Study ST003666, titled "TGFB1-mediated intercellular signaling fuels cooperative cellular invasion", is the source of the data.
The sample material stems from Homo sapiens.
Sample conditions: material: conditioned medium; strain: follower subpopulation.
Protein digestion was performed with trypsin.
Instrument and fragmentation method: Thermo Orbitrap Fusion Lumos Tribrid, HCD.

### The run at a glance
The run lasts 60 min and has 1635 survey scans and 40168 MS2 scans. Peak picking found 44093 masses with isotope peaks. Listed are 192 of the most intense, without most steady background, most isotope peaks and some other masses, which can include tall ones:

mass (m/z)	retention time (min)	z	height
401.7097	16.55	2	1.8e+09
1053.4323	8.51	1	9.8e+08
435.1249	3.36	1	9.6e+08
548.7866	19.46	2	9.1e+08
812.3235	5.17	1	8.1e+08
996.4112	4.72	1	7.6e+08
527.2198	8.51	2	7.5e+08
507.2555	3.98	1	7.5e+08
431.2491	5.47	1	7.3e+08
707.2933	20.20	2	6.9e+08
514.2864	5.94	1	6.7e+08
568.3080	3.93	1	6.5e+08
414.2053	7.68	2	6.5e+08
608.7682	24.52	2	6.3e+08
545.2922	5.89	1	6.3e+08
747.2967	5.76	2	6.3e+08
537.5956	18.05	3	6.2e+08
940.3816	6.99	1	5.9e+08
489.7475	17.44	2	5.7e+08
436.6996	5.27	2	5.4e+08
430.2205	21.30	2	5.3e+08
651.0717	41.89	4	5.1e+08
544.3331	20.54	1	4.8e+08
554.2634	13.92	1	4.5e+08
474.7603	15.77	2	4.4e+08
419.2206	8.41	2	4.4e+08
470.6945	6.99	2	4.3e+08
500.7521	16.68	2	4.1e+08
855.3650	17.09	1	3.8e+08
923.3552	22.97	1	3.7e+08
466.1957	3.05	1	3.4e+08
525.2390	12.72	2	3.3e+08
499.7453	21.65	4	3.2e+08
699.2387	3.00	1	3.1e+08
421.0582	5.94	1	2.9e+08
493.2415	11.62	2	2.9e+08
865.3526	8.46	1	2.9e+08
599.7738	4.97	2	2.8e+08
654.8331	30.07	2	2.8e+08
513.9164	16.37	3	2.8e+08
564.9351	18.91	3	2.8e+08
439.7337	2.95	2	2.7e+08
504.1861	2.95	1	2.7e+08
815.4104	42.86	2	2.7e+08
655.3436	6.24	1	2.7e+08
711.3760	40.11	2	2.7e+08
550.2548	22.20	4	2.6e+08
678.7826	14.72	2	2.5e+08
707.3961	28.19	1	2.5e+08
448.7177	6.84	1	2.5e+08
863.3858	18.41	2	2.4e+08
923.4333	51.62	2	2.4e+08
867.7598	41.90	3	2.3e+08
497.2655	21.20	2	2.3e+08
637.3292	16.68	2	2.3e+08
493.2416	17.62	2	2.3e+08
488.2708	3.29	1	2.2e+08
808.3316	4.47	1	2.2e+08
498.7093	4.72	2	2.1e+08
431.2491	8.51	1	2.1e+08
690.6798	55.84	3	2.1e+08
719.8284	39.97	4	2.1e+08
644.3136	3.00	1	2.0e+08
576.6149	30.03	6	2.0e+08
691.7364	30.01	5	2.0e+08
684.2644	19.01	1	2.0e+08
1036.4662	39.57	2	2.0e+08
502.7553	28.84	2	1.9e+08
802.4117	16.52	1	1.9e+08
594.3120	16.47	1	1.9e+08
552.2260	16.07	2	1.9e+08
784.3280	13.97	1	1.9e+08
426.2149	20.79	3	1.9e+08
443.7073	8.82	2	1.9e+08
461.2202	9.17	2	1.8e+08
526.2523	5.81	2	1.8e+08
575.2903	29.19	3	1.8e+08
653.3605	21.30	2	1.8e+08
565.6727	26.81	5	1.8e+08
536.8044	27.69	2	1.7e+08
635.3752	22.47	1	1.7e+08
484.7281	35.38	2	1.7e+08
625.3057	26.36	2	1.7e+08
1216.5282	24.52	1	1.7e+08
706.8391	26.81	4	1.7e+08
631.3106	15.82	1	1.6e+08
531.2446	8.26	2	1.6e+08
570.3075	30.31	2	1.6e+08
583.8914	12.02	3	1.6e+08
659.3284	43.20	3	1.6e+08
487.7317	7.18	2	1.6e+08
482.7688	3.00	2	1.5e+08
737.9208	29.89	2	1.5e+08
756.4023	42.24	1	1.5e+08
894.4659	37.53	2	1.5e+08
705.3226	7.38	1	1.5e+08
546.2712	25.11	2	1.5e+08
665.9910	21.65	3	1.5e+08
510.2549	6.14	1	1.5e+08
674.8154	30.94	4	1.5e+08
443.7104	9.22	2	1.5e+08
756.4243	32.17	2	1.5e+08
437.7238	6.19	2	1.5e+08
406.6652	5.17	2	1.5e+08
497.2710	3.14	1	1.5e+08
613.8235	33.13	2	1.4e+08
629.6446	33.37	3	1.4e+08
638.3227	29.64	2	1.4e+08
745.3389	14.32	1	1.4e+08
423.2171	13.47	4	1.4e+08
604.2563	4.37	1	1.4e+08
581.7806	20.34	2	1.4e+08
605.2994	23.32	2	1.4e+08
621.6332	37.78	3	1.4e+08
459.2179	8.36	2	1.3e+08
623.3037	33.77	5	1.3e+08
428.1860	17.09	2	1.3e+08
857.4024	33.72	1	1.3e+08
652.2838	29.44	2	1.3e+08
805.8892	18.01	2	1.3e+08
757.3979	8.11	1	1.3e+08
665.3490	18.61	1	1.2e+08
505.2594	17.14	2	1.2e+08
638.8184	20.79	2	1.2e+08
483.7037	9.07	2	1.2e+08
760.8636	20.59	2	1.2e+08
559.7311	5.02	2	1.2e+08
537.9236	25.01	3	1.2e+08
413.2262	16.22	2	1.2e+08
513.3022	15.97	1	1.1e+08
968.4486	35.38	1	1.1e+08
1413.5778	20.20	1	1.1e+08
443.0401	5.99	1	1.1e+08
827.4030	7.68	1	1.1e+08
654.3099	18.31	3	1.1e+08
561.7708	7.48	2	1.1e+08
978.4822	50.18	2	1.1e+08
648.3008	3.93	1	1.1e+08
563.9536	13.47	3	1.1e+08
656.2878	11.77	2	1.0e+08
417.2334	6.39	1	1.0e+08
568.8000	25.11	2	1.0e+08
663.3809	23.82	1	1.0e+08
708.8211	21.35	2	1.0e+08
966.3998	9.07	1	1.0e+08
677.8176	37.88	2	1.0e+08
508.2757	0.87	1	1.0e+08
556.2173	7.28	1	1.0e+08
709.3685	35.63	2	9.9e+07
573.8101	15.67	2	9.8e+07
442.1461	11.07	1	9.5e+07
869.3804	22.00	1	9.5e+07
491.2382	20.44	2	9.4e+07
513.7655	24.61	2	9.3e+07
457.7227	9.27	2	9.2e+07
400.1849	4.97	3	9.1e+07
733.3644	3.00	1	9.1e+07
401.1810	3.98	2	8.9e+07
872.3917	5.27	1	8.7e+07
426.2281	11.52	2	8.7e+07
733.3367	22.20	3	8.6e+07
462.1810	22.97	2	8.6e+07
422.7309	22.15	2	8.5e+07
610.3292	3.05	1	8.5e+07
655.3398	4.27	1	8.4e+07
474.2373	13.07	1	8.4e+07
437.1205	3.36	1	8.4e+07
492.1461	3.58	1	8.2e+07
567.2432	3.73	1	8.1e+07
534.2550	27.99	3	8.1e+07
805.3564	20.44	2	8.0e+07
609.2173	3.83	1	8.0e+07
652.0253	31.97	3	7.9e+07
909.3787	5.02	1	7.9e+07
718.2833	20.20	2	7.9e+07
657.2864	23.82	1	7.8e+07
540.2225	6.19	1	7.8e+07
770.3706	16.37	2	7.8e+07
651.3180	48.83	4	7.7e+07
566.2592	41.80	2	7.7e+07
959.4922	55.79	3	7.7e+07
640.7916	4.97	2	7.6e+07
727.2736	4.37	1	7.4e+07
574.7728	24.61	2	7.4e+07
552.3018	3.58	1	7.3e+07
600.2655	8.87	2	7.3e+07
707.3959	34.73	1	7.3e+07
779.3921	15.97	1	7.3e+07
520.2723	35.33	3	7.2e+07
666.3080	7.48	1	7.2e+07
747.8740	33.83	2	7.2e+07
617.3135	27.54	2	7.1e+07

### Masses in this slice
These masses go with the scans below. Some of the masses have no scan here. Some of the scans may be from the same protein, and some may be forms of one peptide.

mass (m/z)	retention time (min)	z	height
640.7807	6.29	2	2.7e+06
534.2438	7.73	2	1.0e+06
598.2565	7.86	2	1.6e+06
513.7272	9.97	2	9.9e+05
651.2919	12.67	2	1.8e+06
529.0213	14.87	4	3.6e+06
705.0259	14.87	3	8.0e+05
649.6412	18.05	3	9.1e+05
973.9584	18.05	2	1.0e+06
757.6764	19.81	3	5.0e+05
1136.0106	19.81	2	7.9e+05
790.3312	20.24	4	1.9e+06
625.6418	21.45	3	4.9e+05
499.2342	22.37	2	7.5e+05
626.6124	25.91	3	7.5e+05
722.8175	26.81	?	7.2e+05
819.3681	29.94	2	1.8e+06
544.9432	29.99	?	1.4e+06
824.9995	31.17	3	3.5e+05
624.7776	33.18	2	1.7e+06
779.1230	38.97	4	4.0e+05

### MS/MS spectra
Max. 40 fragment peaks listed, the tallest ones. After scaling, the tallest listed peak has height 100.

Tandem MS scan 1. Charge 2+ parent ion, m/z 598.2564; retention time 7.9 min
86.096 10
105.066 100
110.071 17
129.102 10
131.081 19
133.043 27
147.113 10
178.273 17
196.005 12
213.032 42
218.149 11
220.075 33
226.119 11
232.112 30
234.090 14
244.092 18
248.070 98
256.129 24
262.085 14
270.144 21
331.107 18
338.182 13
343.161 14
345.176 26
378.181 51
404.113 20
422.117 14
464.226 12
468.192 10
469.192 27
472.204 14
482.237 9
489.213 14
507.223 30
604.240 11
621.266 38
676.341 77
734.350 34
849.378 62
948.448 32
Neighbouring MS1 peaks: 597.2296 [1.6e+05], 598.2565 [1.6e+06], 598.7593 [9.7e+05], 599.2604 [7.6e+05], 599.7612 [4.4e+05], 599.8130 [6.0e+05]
Peptide candidates:
  SC(+57.02)VDLNEC(+57.02)AK [very strong]
Explained peaks:
86.096 10 immonium L/I
105.066 100 ?
110.071 17 ?
129.102 10 y1-H2O
131.081 19 ?
133.043 27 immonium C(cam)
147.113 10 y1
178.273 17 ?
196.005 12 ?
213.032 42 ?
218.149 11 y2
220.075 33 a2
226.119 11 ?
232.112 30 ?
234.090 14 ?
244.092 18 int NE
248.070 98 b2
256.129 24 ?
262.085 14 ?
270.144 21 ?
331.107 18 ?
338.182 13 ?
343.161 14 int DLN
345.176 26 ?
378.181 51 y3
404.113 20 ?
422.117 14 ?
464.226 12 ?
468.192 10 ?
469.192 27 ?
472.204 14 int DLNE
482.237 9 ?
489.213 14 y4-H2O
507.223 30 y4
604.240 11 y5-NH3
621.266 38 y5
676.341 77 ?
734.350 34 y6
849.378 62 y7
948.448 32 y8

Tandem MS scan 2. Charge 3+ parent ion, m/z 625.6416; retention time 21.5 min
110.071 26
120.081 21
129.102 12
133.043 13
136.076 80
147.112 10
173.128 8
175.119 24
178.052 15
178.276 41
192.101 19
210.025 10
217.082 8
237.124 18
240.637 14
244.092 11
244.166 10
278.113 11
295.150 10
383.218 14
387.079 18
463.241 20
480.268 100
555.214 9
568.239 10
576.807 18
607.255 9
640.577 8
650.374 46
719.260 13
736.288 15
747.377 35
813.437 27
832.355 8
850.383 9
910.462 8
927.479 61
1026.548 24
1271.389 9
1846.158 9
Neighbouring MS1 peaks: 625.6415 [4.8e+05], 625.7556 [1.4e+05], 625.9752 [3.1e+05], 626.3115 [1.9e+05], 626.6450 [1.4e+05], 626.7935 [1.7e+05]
Peptide candidates:
  YTQDNNIVNYGIPAHR [very strong]
Explained peaks:
110.071 26 immonium H
120.081 21 ?
129.102 12 ?
133.043 13 ?
136.076 80 immonium Y
147.112 10 ?
173.128 8 ?
175.119 24 y1
178.052 15 ?
178.276 41 ?
192.101 19 ?
210.025 10 ?
217.082 8 ?
237.124 18 a2
240.637 14 y4^2
244.092 11 int QD
244.166 10 ?
278.113 11 int NY
295.150 10 y2-NH3
383.218 14 y3
387.079 18 ?
463.241 20 y4-NH3
480.268 100 y4
555.214 9 ?
568.239 10 ?
576.807 18 ?
607.255 9 ?
640.577 8 ?
650.374 46 y6
719.260 13 b6-NH3
736.288 15 b6
747.377 35 ?
813.437 27 y7
832.355 8 b7-NH3
850.383 9 ?
910.462 8 y8-NH3
927.479 61 y8
1026.548 24 y9
1271.389 9 ?
1846.158 9 ?

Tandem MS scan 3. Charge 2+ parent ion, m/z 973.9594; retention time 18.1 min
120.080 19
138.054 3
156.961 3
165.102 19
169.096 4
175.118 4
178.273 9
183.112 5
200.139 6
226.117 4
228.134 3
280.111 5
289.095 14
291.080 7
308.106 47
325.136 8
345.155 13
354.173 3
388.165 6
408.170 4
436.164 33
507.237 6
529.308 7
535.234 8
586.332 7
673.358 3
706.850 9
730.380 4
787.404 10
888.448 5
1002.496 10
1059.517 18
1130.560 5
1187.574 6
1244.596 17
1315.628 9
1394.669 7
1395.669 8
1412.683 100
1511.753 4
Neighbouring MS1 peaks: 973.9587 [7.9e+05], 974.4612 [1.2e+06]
Peptide candidates:
  FC(+57.02)QVPAGGAGGGTGGSGPGLSR [very strong]
Explained peaks:
120.080 19 immonium F
138.054 3 ?
156.961 3 ?
165.102 19 ?
169.096 4 int PA
175.118 4 y1
178.273 9 ?
183.112 5 ?
200.139 6 int QV-CO
226.117 4 int PAG
228.134 3 int QV
280.111 5 a2
289.095 14 int C(+57.02)Q
291.080 7 ?
308.106 47 b2
325.136 8 ?
345.155 13 ?
354.173 3 int PAGGA
388.165 6 int C(+57.02)QV
408.170 4 a3
436.164 33 b3
507.237 6 a4
529.308 7 y5
535.234 8 b4
586.332 7 y6
673.358 3 y7
706.850 9 y18^2
730.380 4 y8
787.404 10 y9
888.448 5 y10
1002.496 10 y12
1059.517 18 y13
1130.560 5 y14
1187.574 6 y15
1244.596 17 y16
1315.628 9 y17
1394.669 7 y18-H2O
1395.669 8 y18-NH3
1412.683 100 y18
1511.753 4 y19

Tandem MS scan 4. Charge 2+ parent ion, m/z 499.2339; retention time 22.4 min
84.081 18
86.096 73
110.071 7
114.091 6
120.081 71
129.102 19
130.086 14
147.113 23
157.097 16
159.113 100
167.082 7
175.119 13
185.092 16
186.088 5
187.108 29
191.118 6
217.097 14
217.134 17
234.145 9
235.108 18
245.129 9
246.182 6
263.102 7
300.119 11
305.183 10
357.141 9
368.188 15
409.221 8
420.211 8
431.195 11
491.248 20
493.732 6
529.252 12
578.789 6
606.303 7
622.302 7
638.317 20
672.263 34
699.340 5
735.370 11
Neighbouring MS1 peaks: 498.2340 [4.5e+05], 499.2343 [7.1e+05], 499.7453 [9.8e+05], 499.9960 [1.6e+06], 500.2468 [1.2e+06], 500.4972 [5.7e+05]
Peptide candidates:
  FDPFADASK [very strong]
Explained peaks:
84.081 18 immonium K-NH3
86.096 73 ?
110.071 7 ?
114.091 6 ?
120.081 71 immonium F
129.102 19 y1-H2O
130.086 14 y1-NH3
147.113 23 y1
157.097 16 ?
159.113 100 ?
167.082 7 ?
175.119 13 ?
185.092 16 ?
186.088 5 ?
187.108 29 ?
191.118 6 ?
217.097 14 ?
217.134 17 ?
234.145 9 y2
235.108 18 a2
245.129 9 ?
246.182 6 ?
263.102 7 b2
300.119 11 ?
305.183 10 y3
357.141 9 ?
368.188 15 y7^2
409.221 8 ?
420.211 8 y4
431.195 11 int DPFA
491.248 20 y5
493.732 6 ?
529.252 12 ?
578.789 6 ?
606.303 7 ?
622.302 7 ?
638.317 20 y6
672.263 34 ?
699.340 5 ?
735.370 11 y7

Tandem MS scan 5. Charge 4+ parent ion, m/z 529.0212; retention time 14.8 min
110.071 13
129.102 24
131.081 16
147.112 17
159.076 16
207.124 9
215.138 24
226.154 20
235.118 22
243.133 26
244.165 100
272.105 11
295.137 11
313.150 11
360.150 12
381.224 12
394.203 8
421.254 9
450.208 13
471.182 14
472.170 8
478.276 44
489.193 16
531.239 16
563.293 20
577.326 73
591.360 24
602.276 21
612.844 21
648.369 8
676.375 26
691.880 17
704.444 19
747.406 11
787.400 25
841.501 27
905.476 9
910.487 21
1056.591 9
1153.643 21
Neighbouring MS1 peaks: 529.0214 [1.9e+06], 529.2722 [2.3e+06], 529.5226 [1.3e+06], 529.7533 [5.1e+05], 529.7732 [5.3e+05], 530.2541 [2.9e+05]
Peptide candidates:
  IESSNAESAAPSQHLLPHPK [very strong]
Explained peaks:
110.071 13 immonium H
129.102 24 y1-H2O
131.081 16 int SA-CO
147.112 17 y1
159.076 16 int SA
207.124 9 int PH-CO
215.138 24 a2
226.154 20 y2-H2O
235.118 22 int PH
243.133 26 b2
244.165 100 y2
272.105 11 ?
295.137 11 int PSQ-H2O
313.150 11 int PSQ
360.150 12 int SSNA
381.224 12 y3
394.203 8 ?
421.254 9 y7^2
450.208 13 int PSQH
471.182 14 ?
472.170 8 ?
478.276 44 y4
489.193 16 ?
531.239 16 b5
563.293 20 int PSQHL
577.326 73 y10^2
591.360 24 y5
602.276 21 b6
612.844 21 y11^2
648.369 8 ?
676.375 26 int PSQHLL
691.880 17 y13^2
704.444 19 y6
747.406 11 ?
787.400 25 ?
841.501 27 y7
905.476 9 ?
910.487 21 ?
1056.591 9 y9
1153.643 21 y10

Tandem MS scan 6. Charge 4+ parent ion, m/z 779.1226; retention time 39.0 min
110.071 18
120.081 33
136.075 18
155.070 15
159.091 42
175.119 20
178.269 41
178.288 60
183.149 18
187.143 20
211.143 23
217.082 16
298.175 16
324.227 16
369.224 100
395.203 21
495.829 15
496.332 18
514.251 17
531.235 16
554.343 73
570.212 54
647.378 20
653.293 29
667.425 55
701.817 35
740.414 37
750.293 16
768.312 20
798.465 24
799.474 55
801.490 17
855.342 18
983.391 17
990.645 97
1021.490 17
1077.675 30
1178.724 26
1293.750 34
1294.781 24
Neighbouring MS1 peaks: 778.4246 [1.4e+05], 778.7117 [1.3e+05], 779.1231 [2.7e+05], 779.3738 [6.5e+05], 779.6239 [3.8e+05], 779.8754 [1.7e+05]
Peptide candidates:
  GAGSHC(+57.02)PTSQSESNSFWDTSPLLLGKPPR [strong]
Explained peaks:
110.071 18 immonium H
120.081 33 immonium F
136.075 18 ?
155.070 15 ?
159.091 42 immonium W
175.119 20 y1
178.269 41 ?
178.288 60 ?
183.149 18 int PL-CO
187.143 20 ?
211.143 23 int PL
217.082 16 int SE
298.175 16 int SPL
324.227 16 int PLL
369.224 100 y3
395.203 21 ?
495.829 15 y9^2
496.332 18 y9^2 13C
514.251 17 ?
531.235 16 ?
554.343 73 y5
570.212 54 b6
647.378 20 y12^2
653.293 29 ?
667.425 55 y6
701.817 35 ?
740.414 37 y13^2
750.293 16 b8-H2O
768.312 20 b8
798.465 24 ?
799.474 55 ?
801.490 17 ?
855.342 18 b9
983.391 17 b10
990.645 97 y9
1021.490 17 ?
1077.675 30 y10
1178.724 26 y11
1293.750 34 y12
1294.781 24 ?

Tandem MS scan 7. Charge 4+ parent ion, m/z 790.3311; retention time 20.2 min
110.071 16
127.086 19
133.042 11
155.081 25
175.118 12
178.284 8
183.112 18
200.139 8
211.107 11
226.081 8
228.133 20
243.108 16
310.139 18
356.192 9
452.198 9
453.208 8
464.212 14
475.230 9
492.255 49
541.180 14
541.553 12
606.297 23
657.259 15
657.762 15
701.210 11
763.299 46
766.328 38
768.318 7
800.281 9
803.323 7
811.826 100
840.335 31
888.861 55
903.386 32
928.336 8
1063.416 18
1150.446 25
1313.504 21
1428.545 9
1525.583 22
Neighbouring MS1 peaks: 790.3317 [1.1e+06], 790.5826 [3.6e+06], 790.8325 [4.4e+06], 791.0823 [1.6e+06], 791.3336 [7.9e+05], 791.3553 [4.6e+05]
Peptide candidates:
  LNQNIC(+57.02)GHGEC(+57.02)VPGPPDYSC(+57.02)HC(+57.02)NPGYR [very strong]
Explained peaks:
110.071 16 immonium H
127.086 19 int PG-CO
133.042 11 immonium C(cam)
155.081 25 int PG
175.118 12 y1
178.284 8 ?
183.112 18 ?
200.139 8 a2
211.107 11 b2-NH3
226.081 8 ?
228.133 20 b2
243.108 16 int NQ
310.139 18 int PPD
356.192 9 b3
452.198 9 y7^2
453.208 8 b4-NH3
464.212 14 int PGPPD
475.230 9 y4-NH3
492.255 49 y4
541.180 14 ?
541.553 12 y13^3
606.297 23 y5
657.259 15 y10^2
657.762 15 y10^2 13C
701.210 11 ?
763.299 46 y12^2
766.328 38 y6
768.318 7 ?
800.281 9 ?
803.323 7 ?
811.826 100 y13^2
840.335 31 y14^2
888.861 55 y15^2
903.386 32 y7
928.336 8 ?
1063.416 18 y8
1150.446 25 y9
1313.504 21 y10
1428.545 9 y11
1525.583 22 y12

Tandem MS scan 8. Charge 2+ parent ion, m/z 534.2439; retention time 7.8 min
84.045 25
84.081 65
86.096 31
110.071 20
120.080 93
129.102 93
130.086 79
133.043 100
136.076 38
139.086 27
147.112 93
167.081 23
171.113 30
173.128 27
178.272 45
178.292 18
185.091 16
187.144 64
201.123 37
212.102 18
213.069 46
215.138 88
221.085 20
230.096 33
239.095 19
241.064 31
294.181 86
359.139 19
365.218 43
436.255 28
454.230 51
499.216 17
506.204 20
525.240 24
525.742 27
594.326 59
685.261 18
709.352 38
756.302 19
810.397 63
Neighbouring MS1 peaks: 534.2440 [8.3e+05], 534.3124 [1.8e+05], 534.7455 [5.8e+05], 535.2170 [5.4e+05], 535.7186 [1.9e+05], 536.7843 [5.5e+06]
Peptide candidates:
  C(+57.02)PTDGTAAFK [very strong]
Explained peaks:
84.045 25 ?
84.081 65 immonium K-NH3
86.096 31 ?
110.071 20 ?
120.080 93 immonium F
129.102 93 y1-H2O
130.086 79 y1-NH3
133.043 100 a1
136.076 38 ?
139.086 27 ?
147.112 93 y1
167.081 23 ?
171.113 30 ?
173.128 27 ?
178.272 45 ?
178.292 18 ?
185.091 16 ?
187.144 64 ?
201.123 37 ?
212.102 18 ?
213.069 46 ?
215.138 88 ?
221.085 20 ?
230.096 33 a2
239.095 19 ?
241.064 31 ?
294.181 86 y2
359.139 19 b3
365.218 43 y3
436.255 28 y4
454.230 51 y9^2
499.216 17 ?
506.204 20 ?
525.240 24 parent-H2O^2
525.742 27 parent-H2O^2 13C
594.326 59 y6
685.261 18 b7-H2O
709.352 38 y7
756.302 19 b8-H2O
810.397 63 y8

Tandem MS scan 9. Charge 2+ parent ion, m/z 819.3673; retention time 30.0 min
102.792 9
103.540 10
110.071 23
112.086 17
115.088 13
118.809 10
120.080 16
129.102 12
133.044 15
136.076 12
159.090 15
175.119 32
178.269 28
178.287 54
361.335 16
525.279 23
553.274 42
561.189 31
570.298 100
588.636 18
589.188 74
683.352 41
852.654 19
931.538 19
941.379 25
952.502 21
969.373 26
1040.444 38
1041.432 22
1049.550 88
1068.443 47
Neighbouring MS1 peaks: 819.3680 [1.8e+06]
Peptide candidates:
  C(+39.99)EC(+57.02)RPPWVPGPSGR [weak]
Explained peaks:
102.792 9 ?
103.540 10 ?
110.071 23 ?
112.086 17 immonium R-NH3
115.088 13 ?
118.809 10 ?
120.080 16 ?
129.102 12 ?
133.044 15 immonium C(cam)
136.076 12 ?
159.090 15 immonium W
175.119 32 y1
178.269 28 ?
178.287 54 ?
361.335 16 ?
525.279 23 y10^2
553.274 42 y6-NH3
561.189 31 a4
570.298 100 y6
588.636 18 ?
589.188 74 b4
683.352 41 y12^2
852.654 19 ?
931.538 19 ?
941.379 25 a7
952.502 21 y9
969.373 26 b7
1040.444 38 a8
1041.432 22 ?
1049.550 88 y10
1068.443 47 b8

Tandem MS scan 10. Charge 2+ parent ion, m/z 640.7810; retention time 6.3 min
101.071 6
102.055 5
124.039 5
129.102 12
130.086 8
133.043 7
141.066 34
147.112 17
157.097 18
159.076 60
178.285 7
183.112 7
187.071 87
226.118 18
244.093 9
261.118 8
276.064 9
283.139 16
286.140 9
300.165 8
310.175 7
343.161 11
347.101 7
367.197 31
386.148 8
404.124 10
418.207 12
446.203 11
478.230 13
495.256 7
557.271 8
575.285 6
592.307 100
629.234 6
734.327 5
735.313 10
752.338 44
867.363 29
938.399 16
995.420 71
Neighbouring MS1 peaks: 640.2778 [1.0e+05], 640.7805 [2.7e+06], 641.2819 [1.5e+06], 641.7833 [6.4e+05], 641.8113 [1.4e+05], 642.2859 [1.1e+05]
Peptide candidates:
  GEVGADC(+57.02)PQGYK [very strong]
Explained peaks:
101.071 6 immonium Q
102.055 5 immonium E
124.039 5 ?
129.102 12 y1-H2O
130.086 8 y1-NH3
133.043 7 immonium C(cam)
141.066 34 ?
147.112 17 y1
157.097 18 int VG
159.076 60 a2
178.285 7 ?
183.112 7 ?
187.071 87 b2
226.118 18 int PQ
244.093 9 int GAD
261.118 8 ?
276.064 9 int DC(+57.02)
283.139 16 int PQG
286.140 9 b3
300.165 8 ?
310.175 7 y2
343.161 11 b4
347.101 7 int ADC(+57.02)
367.197 31 y3
386.148 8 int C(+57.02)PQ
404.124 10 int GADC(+57.02)
418.207 12 ?
446.203 11 int PQGY
478.230 13 y4-NH3
495.256 7 y4
557.271 8 ?
575.285 6 y5-NH3
592.307 100 y5
629.234 6 ?
734.327 5 ?
735.313 10 y6-NH3
752.338 44 y6
867.363 29 y7
938.399 16 y8
995.420 71 y9

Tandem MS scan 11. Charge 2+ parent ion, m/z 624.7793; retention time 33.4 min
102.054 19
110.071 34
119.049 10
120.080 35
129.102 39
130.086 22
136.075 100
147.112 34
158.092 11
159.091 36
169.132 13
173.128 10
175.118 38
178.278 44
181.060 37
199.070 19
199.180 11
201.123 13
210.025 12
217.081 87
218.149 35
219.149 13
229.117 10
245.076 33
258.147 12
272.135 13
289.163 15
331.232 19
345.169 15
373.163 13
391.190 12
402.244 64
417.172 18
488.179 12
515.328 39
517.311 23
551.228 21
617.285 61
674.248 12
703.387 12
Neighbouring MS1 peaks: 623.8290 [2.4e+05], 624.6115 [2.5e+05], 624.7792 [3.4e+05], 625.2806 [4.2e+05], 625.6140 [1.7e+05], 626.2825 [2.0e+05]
Peptide candidates:
  DEDGEWWIAK [very strong]
Explained peaks:
102.054 19 immonium E
110.071 34 ?
119.049 10 ?
120.080 35 ?
129.102 39 y1-H2O
130.086 22 y1-NH3
136.075 100 ?
147.112 34 y1
158.092 11 ?
159.091 36 immonium W
169.132 13 ?
173.128 10 ?
175.118 38 ?
178.278 44 ?
181.060 37 ?
199.070 19 ?
199.180 11 ?
201.123 13 y2-NH3
210.025 12 ?
217.081 87 a2
218.149 35 y2
219.149 13 ?
229.117 10 ?
245.076 33 b2
258.147 12 ?
272.135 13 ?
289.163 15 ?
331.232 19 y3
345.169 15 ?
373.163 13 ?
391.190 12 ?
402.244 64 ?
417.172 18 ?
488.179 12 int DGEW
515.328 39 ?
517.311 23 y4
551.228 21 ?
617.285 61 ?
674.248 12 ?
703.387 12 y5

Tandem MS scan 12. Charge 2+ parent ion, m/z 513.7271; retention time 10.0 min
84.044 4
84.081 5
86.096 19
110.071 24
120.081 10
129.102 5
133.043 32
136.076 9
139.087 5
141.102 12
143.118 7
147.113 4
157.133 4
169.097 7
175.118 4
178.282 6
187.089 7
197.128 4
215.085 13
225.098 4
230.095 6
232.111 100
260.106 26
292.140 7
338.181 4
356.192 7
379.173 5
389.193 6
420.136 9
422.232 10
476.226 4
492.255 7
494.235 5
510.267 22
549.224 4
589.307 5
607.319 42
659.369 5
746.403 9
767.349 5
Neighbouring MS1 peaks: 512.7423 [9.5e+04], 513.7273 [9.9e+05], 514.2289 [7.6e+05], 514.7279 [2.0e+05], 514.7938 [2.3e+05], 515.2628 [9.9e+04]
Peptide candidates:
  C(+57.02)VC(+57.02)PPGHSL [very strong]
Explained peaks:
84.044 4 ?
84.081 5 ?
86.096 19 immonium L/I
110.071 24 immonium H
120.081 10 ?
129.102 5 ?
133.043 32 a1
136.076 9 ?
139.087 5 ?
141.102 12 ?
143.118 7 ?
147.113 4 ?
157.133 4 ?
169.097 7 ?
175.118 4 ?
178.282 6 ?
187.089 7 ?
197.128 4 ?
215.085 13 ?
225.098 4 int HS
230.095 6 ?
232.111 100 a2
260.106 26 b2
292.140 7 int PGH
338.181 4 y3-H2O
356.192 7 y3
379.173 5 int PGHS
389.193 6 int PPGH
420.136 9 b3
422.232 10 ?
476.226 4 int PPGHS
492.255 7 y5-H2O
494.235 5 ?
510.267 22 y5
549.224 4 ?
589.307 5 y6-H2O
607.319 42 y6
659.369 5 ?
746.403 9 ?
767.349 5 y7

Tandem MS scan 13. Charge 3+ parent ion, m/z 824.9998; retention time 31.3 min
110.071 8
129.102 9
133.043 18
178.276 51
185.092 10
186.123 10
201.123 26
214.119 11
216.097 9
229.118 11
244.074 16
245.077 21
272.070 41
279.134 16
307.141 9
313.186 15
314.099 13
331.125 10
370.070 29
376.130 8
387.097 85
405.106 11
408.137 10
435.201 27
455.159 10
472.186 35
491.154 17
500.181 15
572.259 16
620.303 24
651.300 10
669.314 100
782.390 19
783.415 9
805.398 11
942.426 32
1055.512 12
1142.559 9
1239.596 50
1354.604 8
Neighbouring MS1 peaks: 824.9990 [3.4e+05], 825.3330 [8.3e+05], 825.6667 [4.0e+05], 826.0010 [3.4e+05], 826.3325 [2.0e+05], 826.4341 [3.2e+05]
Peptide candidates:
  C(+57.02)Q(-17.03)DIDEC(+57.02)SQDPSLC(+57.02)LPHGAC(+57.02)K [moderate]
Explained peaks:
110.071 8 immonium H
129.102 9 y1-H2O
133.043 18 a1
178.276 51 ?
185.092 10 int PS
186.123 10 ?
201.123 26 int SL
214.119 11 ?
216.097 9 int SQ
229.118 11 int DI
244.074 16 a2
245.077 21 int DE
272.070 41 b2
279.134 16 ?
307.141 9 y2
313.186 15 ?
314.099 13 ?
331.125 10 int SQD
370.070 29 b3-NH3
376.130 8 int C(+57.02)SQ
387.097 85 b3
405.106 11 int DEC(+57.02)
408.137 10 ?
435.201 27 y4
455.159 10 ?
472.186 35 a4
491.154 17 int C(+57.02)SQD
500.181 15 b4
572.259 16 y5
620.303 24 y11^2
651.300 10 ?
669.314 100 y6
782.390 19 y7
783.415 9 ?
805.398 11 ?
942.426 32 y8
1055.512 12 y9
1142.559 9 ?
1239.596 50 y11
1354.604 8 ?

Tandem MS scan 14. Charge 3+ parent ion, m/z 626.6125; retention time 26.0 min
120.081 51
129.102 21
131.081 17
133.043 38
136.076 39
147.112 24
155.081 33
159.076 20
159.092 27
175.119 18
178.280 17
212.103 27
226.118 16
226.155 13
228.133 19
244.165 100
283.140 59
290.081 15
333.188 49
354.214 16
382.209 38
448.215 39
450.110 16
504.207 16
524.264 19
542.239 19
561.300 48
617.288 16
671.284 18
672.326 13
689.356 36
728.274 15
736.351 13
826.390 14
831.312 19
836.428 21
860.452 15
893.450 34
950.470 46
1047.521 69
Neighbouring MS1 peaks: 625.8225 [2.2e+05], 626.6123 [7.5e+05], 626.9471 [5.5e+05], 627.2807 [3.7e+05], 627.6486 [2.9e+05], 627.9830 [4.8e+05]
Peptide candidates:
  PGGAVC(+57.02)EC(+57.02)PGGFQLDASR [very strong]
Explained peaks:
120.081 51 immonium F
129.102 21 ?
131.081 17 int AS-CO
133.043 38 immonium C(cam)
136.076 39 ?
147.112 24 ?
155.081 33 b2
159.076 20 int AS
159.092 27 ?
175.119 18 y1
178.280 17 ?
212.103 27 b3
226.118 16 ?
226.155 13 ?
228.133 19 int GAV
244.165 100 ?
283.140 59 b4
290.081 15 int C(+57.02)E
333.188 49 y3
354.214 16 a5
382.209 38 b5
448.215 39 y4
450.110 16 int C(+57.02)EC(+57.02)
504.207 16 ?
524.264 19 y10^2
542.239 19 b6
561.300 48 y5
617.288 16 ?
671.284 18 b7
672.326 13 y6-NH3
689.356 36 y6
728.274 15 ?
736.351 13 ?
826.390 14 ?
831.312 19 b8
836.428 21 y7
860.452 15 ?
893.450 34 y8
950.470 46 y9
1047.521 69 y10

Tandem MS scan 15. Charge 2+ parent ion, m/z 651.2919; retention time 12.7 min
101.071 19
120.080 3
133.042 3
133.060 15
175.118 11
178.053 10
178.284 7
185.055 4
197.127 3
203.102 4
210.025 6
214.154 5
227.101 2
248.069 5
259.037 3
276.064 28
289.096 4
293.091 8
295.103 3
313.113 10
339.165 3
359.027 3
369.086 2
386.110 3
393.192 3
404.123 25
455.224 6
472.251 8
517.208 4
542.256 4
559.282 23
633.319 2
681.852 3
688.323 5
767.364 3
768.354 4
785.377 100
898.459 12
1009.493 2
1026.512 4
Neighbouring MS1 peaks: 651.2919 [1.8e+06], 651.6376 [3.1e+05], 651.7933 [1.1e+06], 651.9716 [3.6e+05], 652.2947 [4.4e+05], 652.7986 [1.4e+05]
Peptide candidates:
  DC(+57.02)QLPESPAER [very strong]
Explained peaks:
101.071 19 immonium Q
120.080 3 ?
133.042 3 immonium C(cam)
133.060 15 ?
175.118 11 y1
178.053 10 ?
178.284 7 ?
185.055 4 ?
197.127 3 ?
203.102 4 ?
210.025 6 ?
214.154 5 ?
227.101 2 int PE
248.069 5 a2
259.037 3 ?
276.064 28 b2
289.096 4 int C(+57.02)Q
293.091 8 ?
295.103 3 ?
313.113 10 ?
339.165 3 ?
359.027 3 ?
369.086 2 ?
386.110 3 b3-H2O
393.192 3 y7^2
404.123 25 b3
455.224 6 y4-NH3
472.251 8 y4
517.208 4 b4
542.256 4 y5-NH3
559.282 23 y5
633.319 2 ?
681.852 3 ?
688.323 5 y6
767.364 3 y7-H2O
768.354 4 y7-NH3
785.377 100 y7
898.459 12 y8
1009.493 2 y9-NH3
1026.512 4 y9

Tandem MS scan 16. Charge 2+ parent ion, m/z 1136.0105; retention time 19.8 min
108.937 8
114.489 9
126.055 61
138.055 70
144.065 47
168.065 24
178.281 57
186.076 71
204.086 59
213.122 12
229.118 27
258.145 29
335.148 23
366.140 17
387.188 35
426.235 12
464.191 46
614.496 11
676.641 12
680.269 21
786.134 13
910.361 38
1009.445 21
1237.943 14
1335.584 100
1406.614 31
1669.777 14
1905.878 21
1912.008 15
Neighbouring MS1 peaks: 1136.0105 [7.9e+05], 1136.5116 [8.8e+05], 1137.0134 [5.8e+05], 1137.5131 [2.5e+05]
Peptide candidates:
  SAVEIAPTQVTETDEC(+57.02)R and O-linked sugar of composition HexNAc1Hex1 (+365.132 Da), position not fixed by the fragments [strong]
Explained peaks:
108.937 8 ?
114.489 9 ?
126.055 61 ?
138.055 70 ox HexNAc fragment
144.065 47 ox HexNAc fragment
168.065 24 ox HexNAc-2H2O
178.281 57 ?
186.076 71 ox HexNAc-H2O
204.086 59 ox HexNAc
213.122 12 ?
229.118 27 int VE
258.145 29 b3
335.148 23 y2
366.140 17 ox HexHexNAc
387.188 35 b4
426.235 12 int PTQV
464.191 46 y3
614.496 11 ?
676.641 12 ?
680.269 21 y5
786.134 13 ?
910.361 38 y7
1009.445 21 y8
1237.943 14 ?
1335.584 100 y11
1406.614 31 y12
1669.777 14 ?
1905.878 21 Y0
1912.008 15 ?

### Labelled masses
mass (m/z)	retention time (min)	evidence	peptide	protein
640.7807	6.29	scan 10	GEVGADC(+57.02)PQGYK	LTBP3
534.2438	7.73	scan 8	C(+57.02)PTDGTAAFK	LTBP3
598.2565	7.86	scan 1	SC(+57.02)VDLNEC(+57.02)AK	LTBP3
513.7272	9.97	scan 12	C(+57.02)VC(+57.02)PPGHSL	LTBP3
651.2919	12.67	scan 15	DC(+57.02)QLPESPAER	LTBP3
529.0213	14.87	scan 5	IESSNAESAAPSQHLLPHPK	LTBP3
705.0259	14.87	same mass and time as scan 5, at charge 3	IESSNAESAAPSQHLLPHPK	LTBP3
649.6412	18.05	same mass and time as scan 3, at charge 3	FC(+57.02)QVPAGGAGGGTGGSGPGLSR	LTBP3
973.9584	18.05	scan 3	FC(+57.02)QVPAGGAGGGTGGSGPGLSR	LTBP3
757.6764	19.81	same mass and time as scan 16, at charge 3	SAVEIAPTQVTETDEC(+57.02)R and O-linked sugar of composition HexNAc1Hex1 (+365.132 Da), position not fixed by the fragments	LTBP3
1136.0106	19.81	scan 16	SAVEIAPTQVTETDEC(+57.02)R, carrying O-linked sugar of composition HexNAc1Hex1 (+365.132 Da) at an undetermined site	LTBP3
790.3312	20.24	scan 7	LNQNIC(+57.02)GHGEC(+57.02)VPGPPDYSC(+57.02)HC(+57.02)NPGYR	LTBP3
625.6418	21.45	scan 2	YTQDNNIVNYGIPAHR	LTBP3
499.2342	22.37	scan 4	FDPFADASK	EIF1
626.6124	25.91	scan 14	PGGAVC(+57.02)EC(+57.02)PGGFQLDASR	LTBP3
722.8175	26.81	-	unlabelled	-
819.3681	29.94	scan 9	C(+39.99)EC(+57.02)RPPWVPGPSGR (only a guess)	LTBP3, if the peptide is right
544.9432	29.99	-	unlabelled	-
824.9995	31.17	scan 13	C(+57.02)Q(-17.03)DIDEC(+57.02)SQDPSLC(+57.02)LPHGAC(+57.02)K (uncertain)	LTBP3, if the peptide is right
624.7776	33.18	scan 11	DEDGEWWIAK	CRISPLD1
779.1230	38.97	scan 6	GAGSHC(+57.02)PTSQSESNSFWDTSPLLLGKPPR	LTBP3

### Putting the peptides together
- Scans 1, 2, 3, 5, 6, 7, 8, 10, 12, 14, 15 and 16: 12 peptides of Latent-transforming growth factor beta-binding protein 3 (LTBP3, Q9NS15). These scans cover residues 139-160, 245-264, 335-346, 379-387, 443-452, 563-606, 657-666, 977-992, 1120-1130, 1181-1209 and 1232-1249 of its 1303 residues. Scans 9 and 13 may belong here too.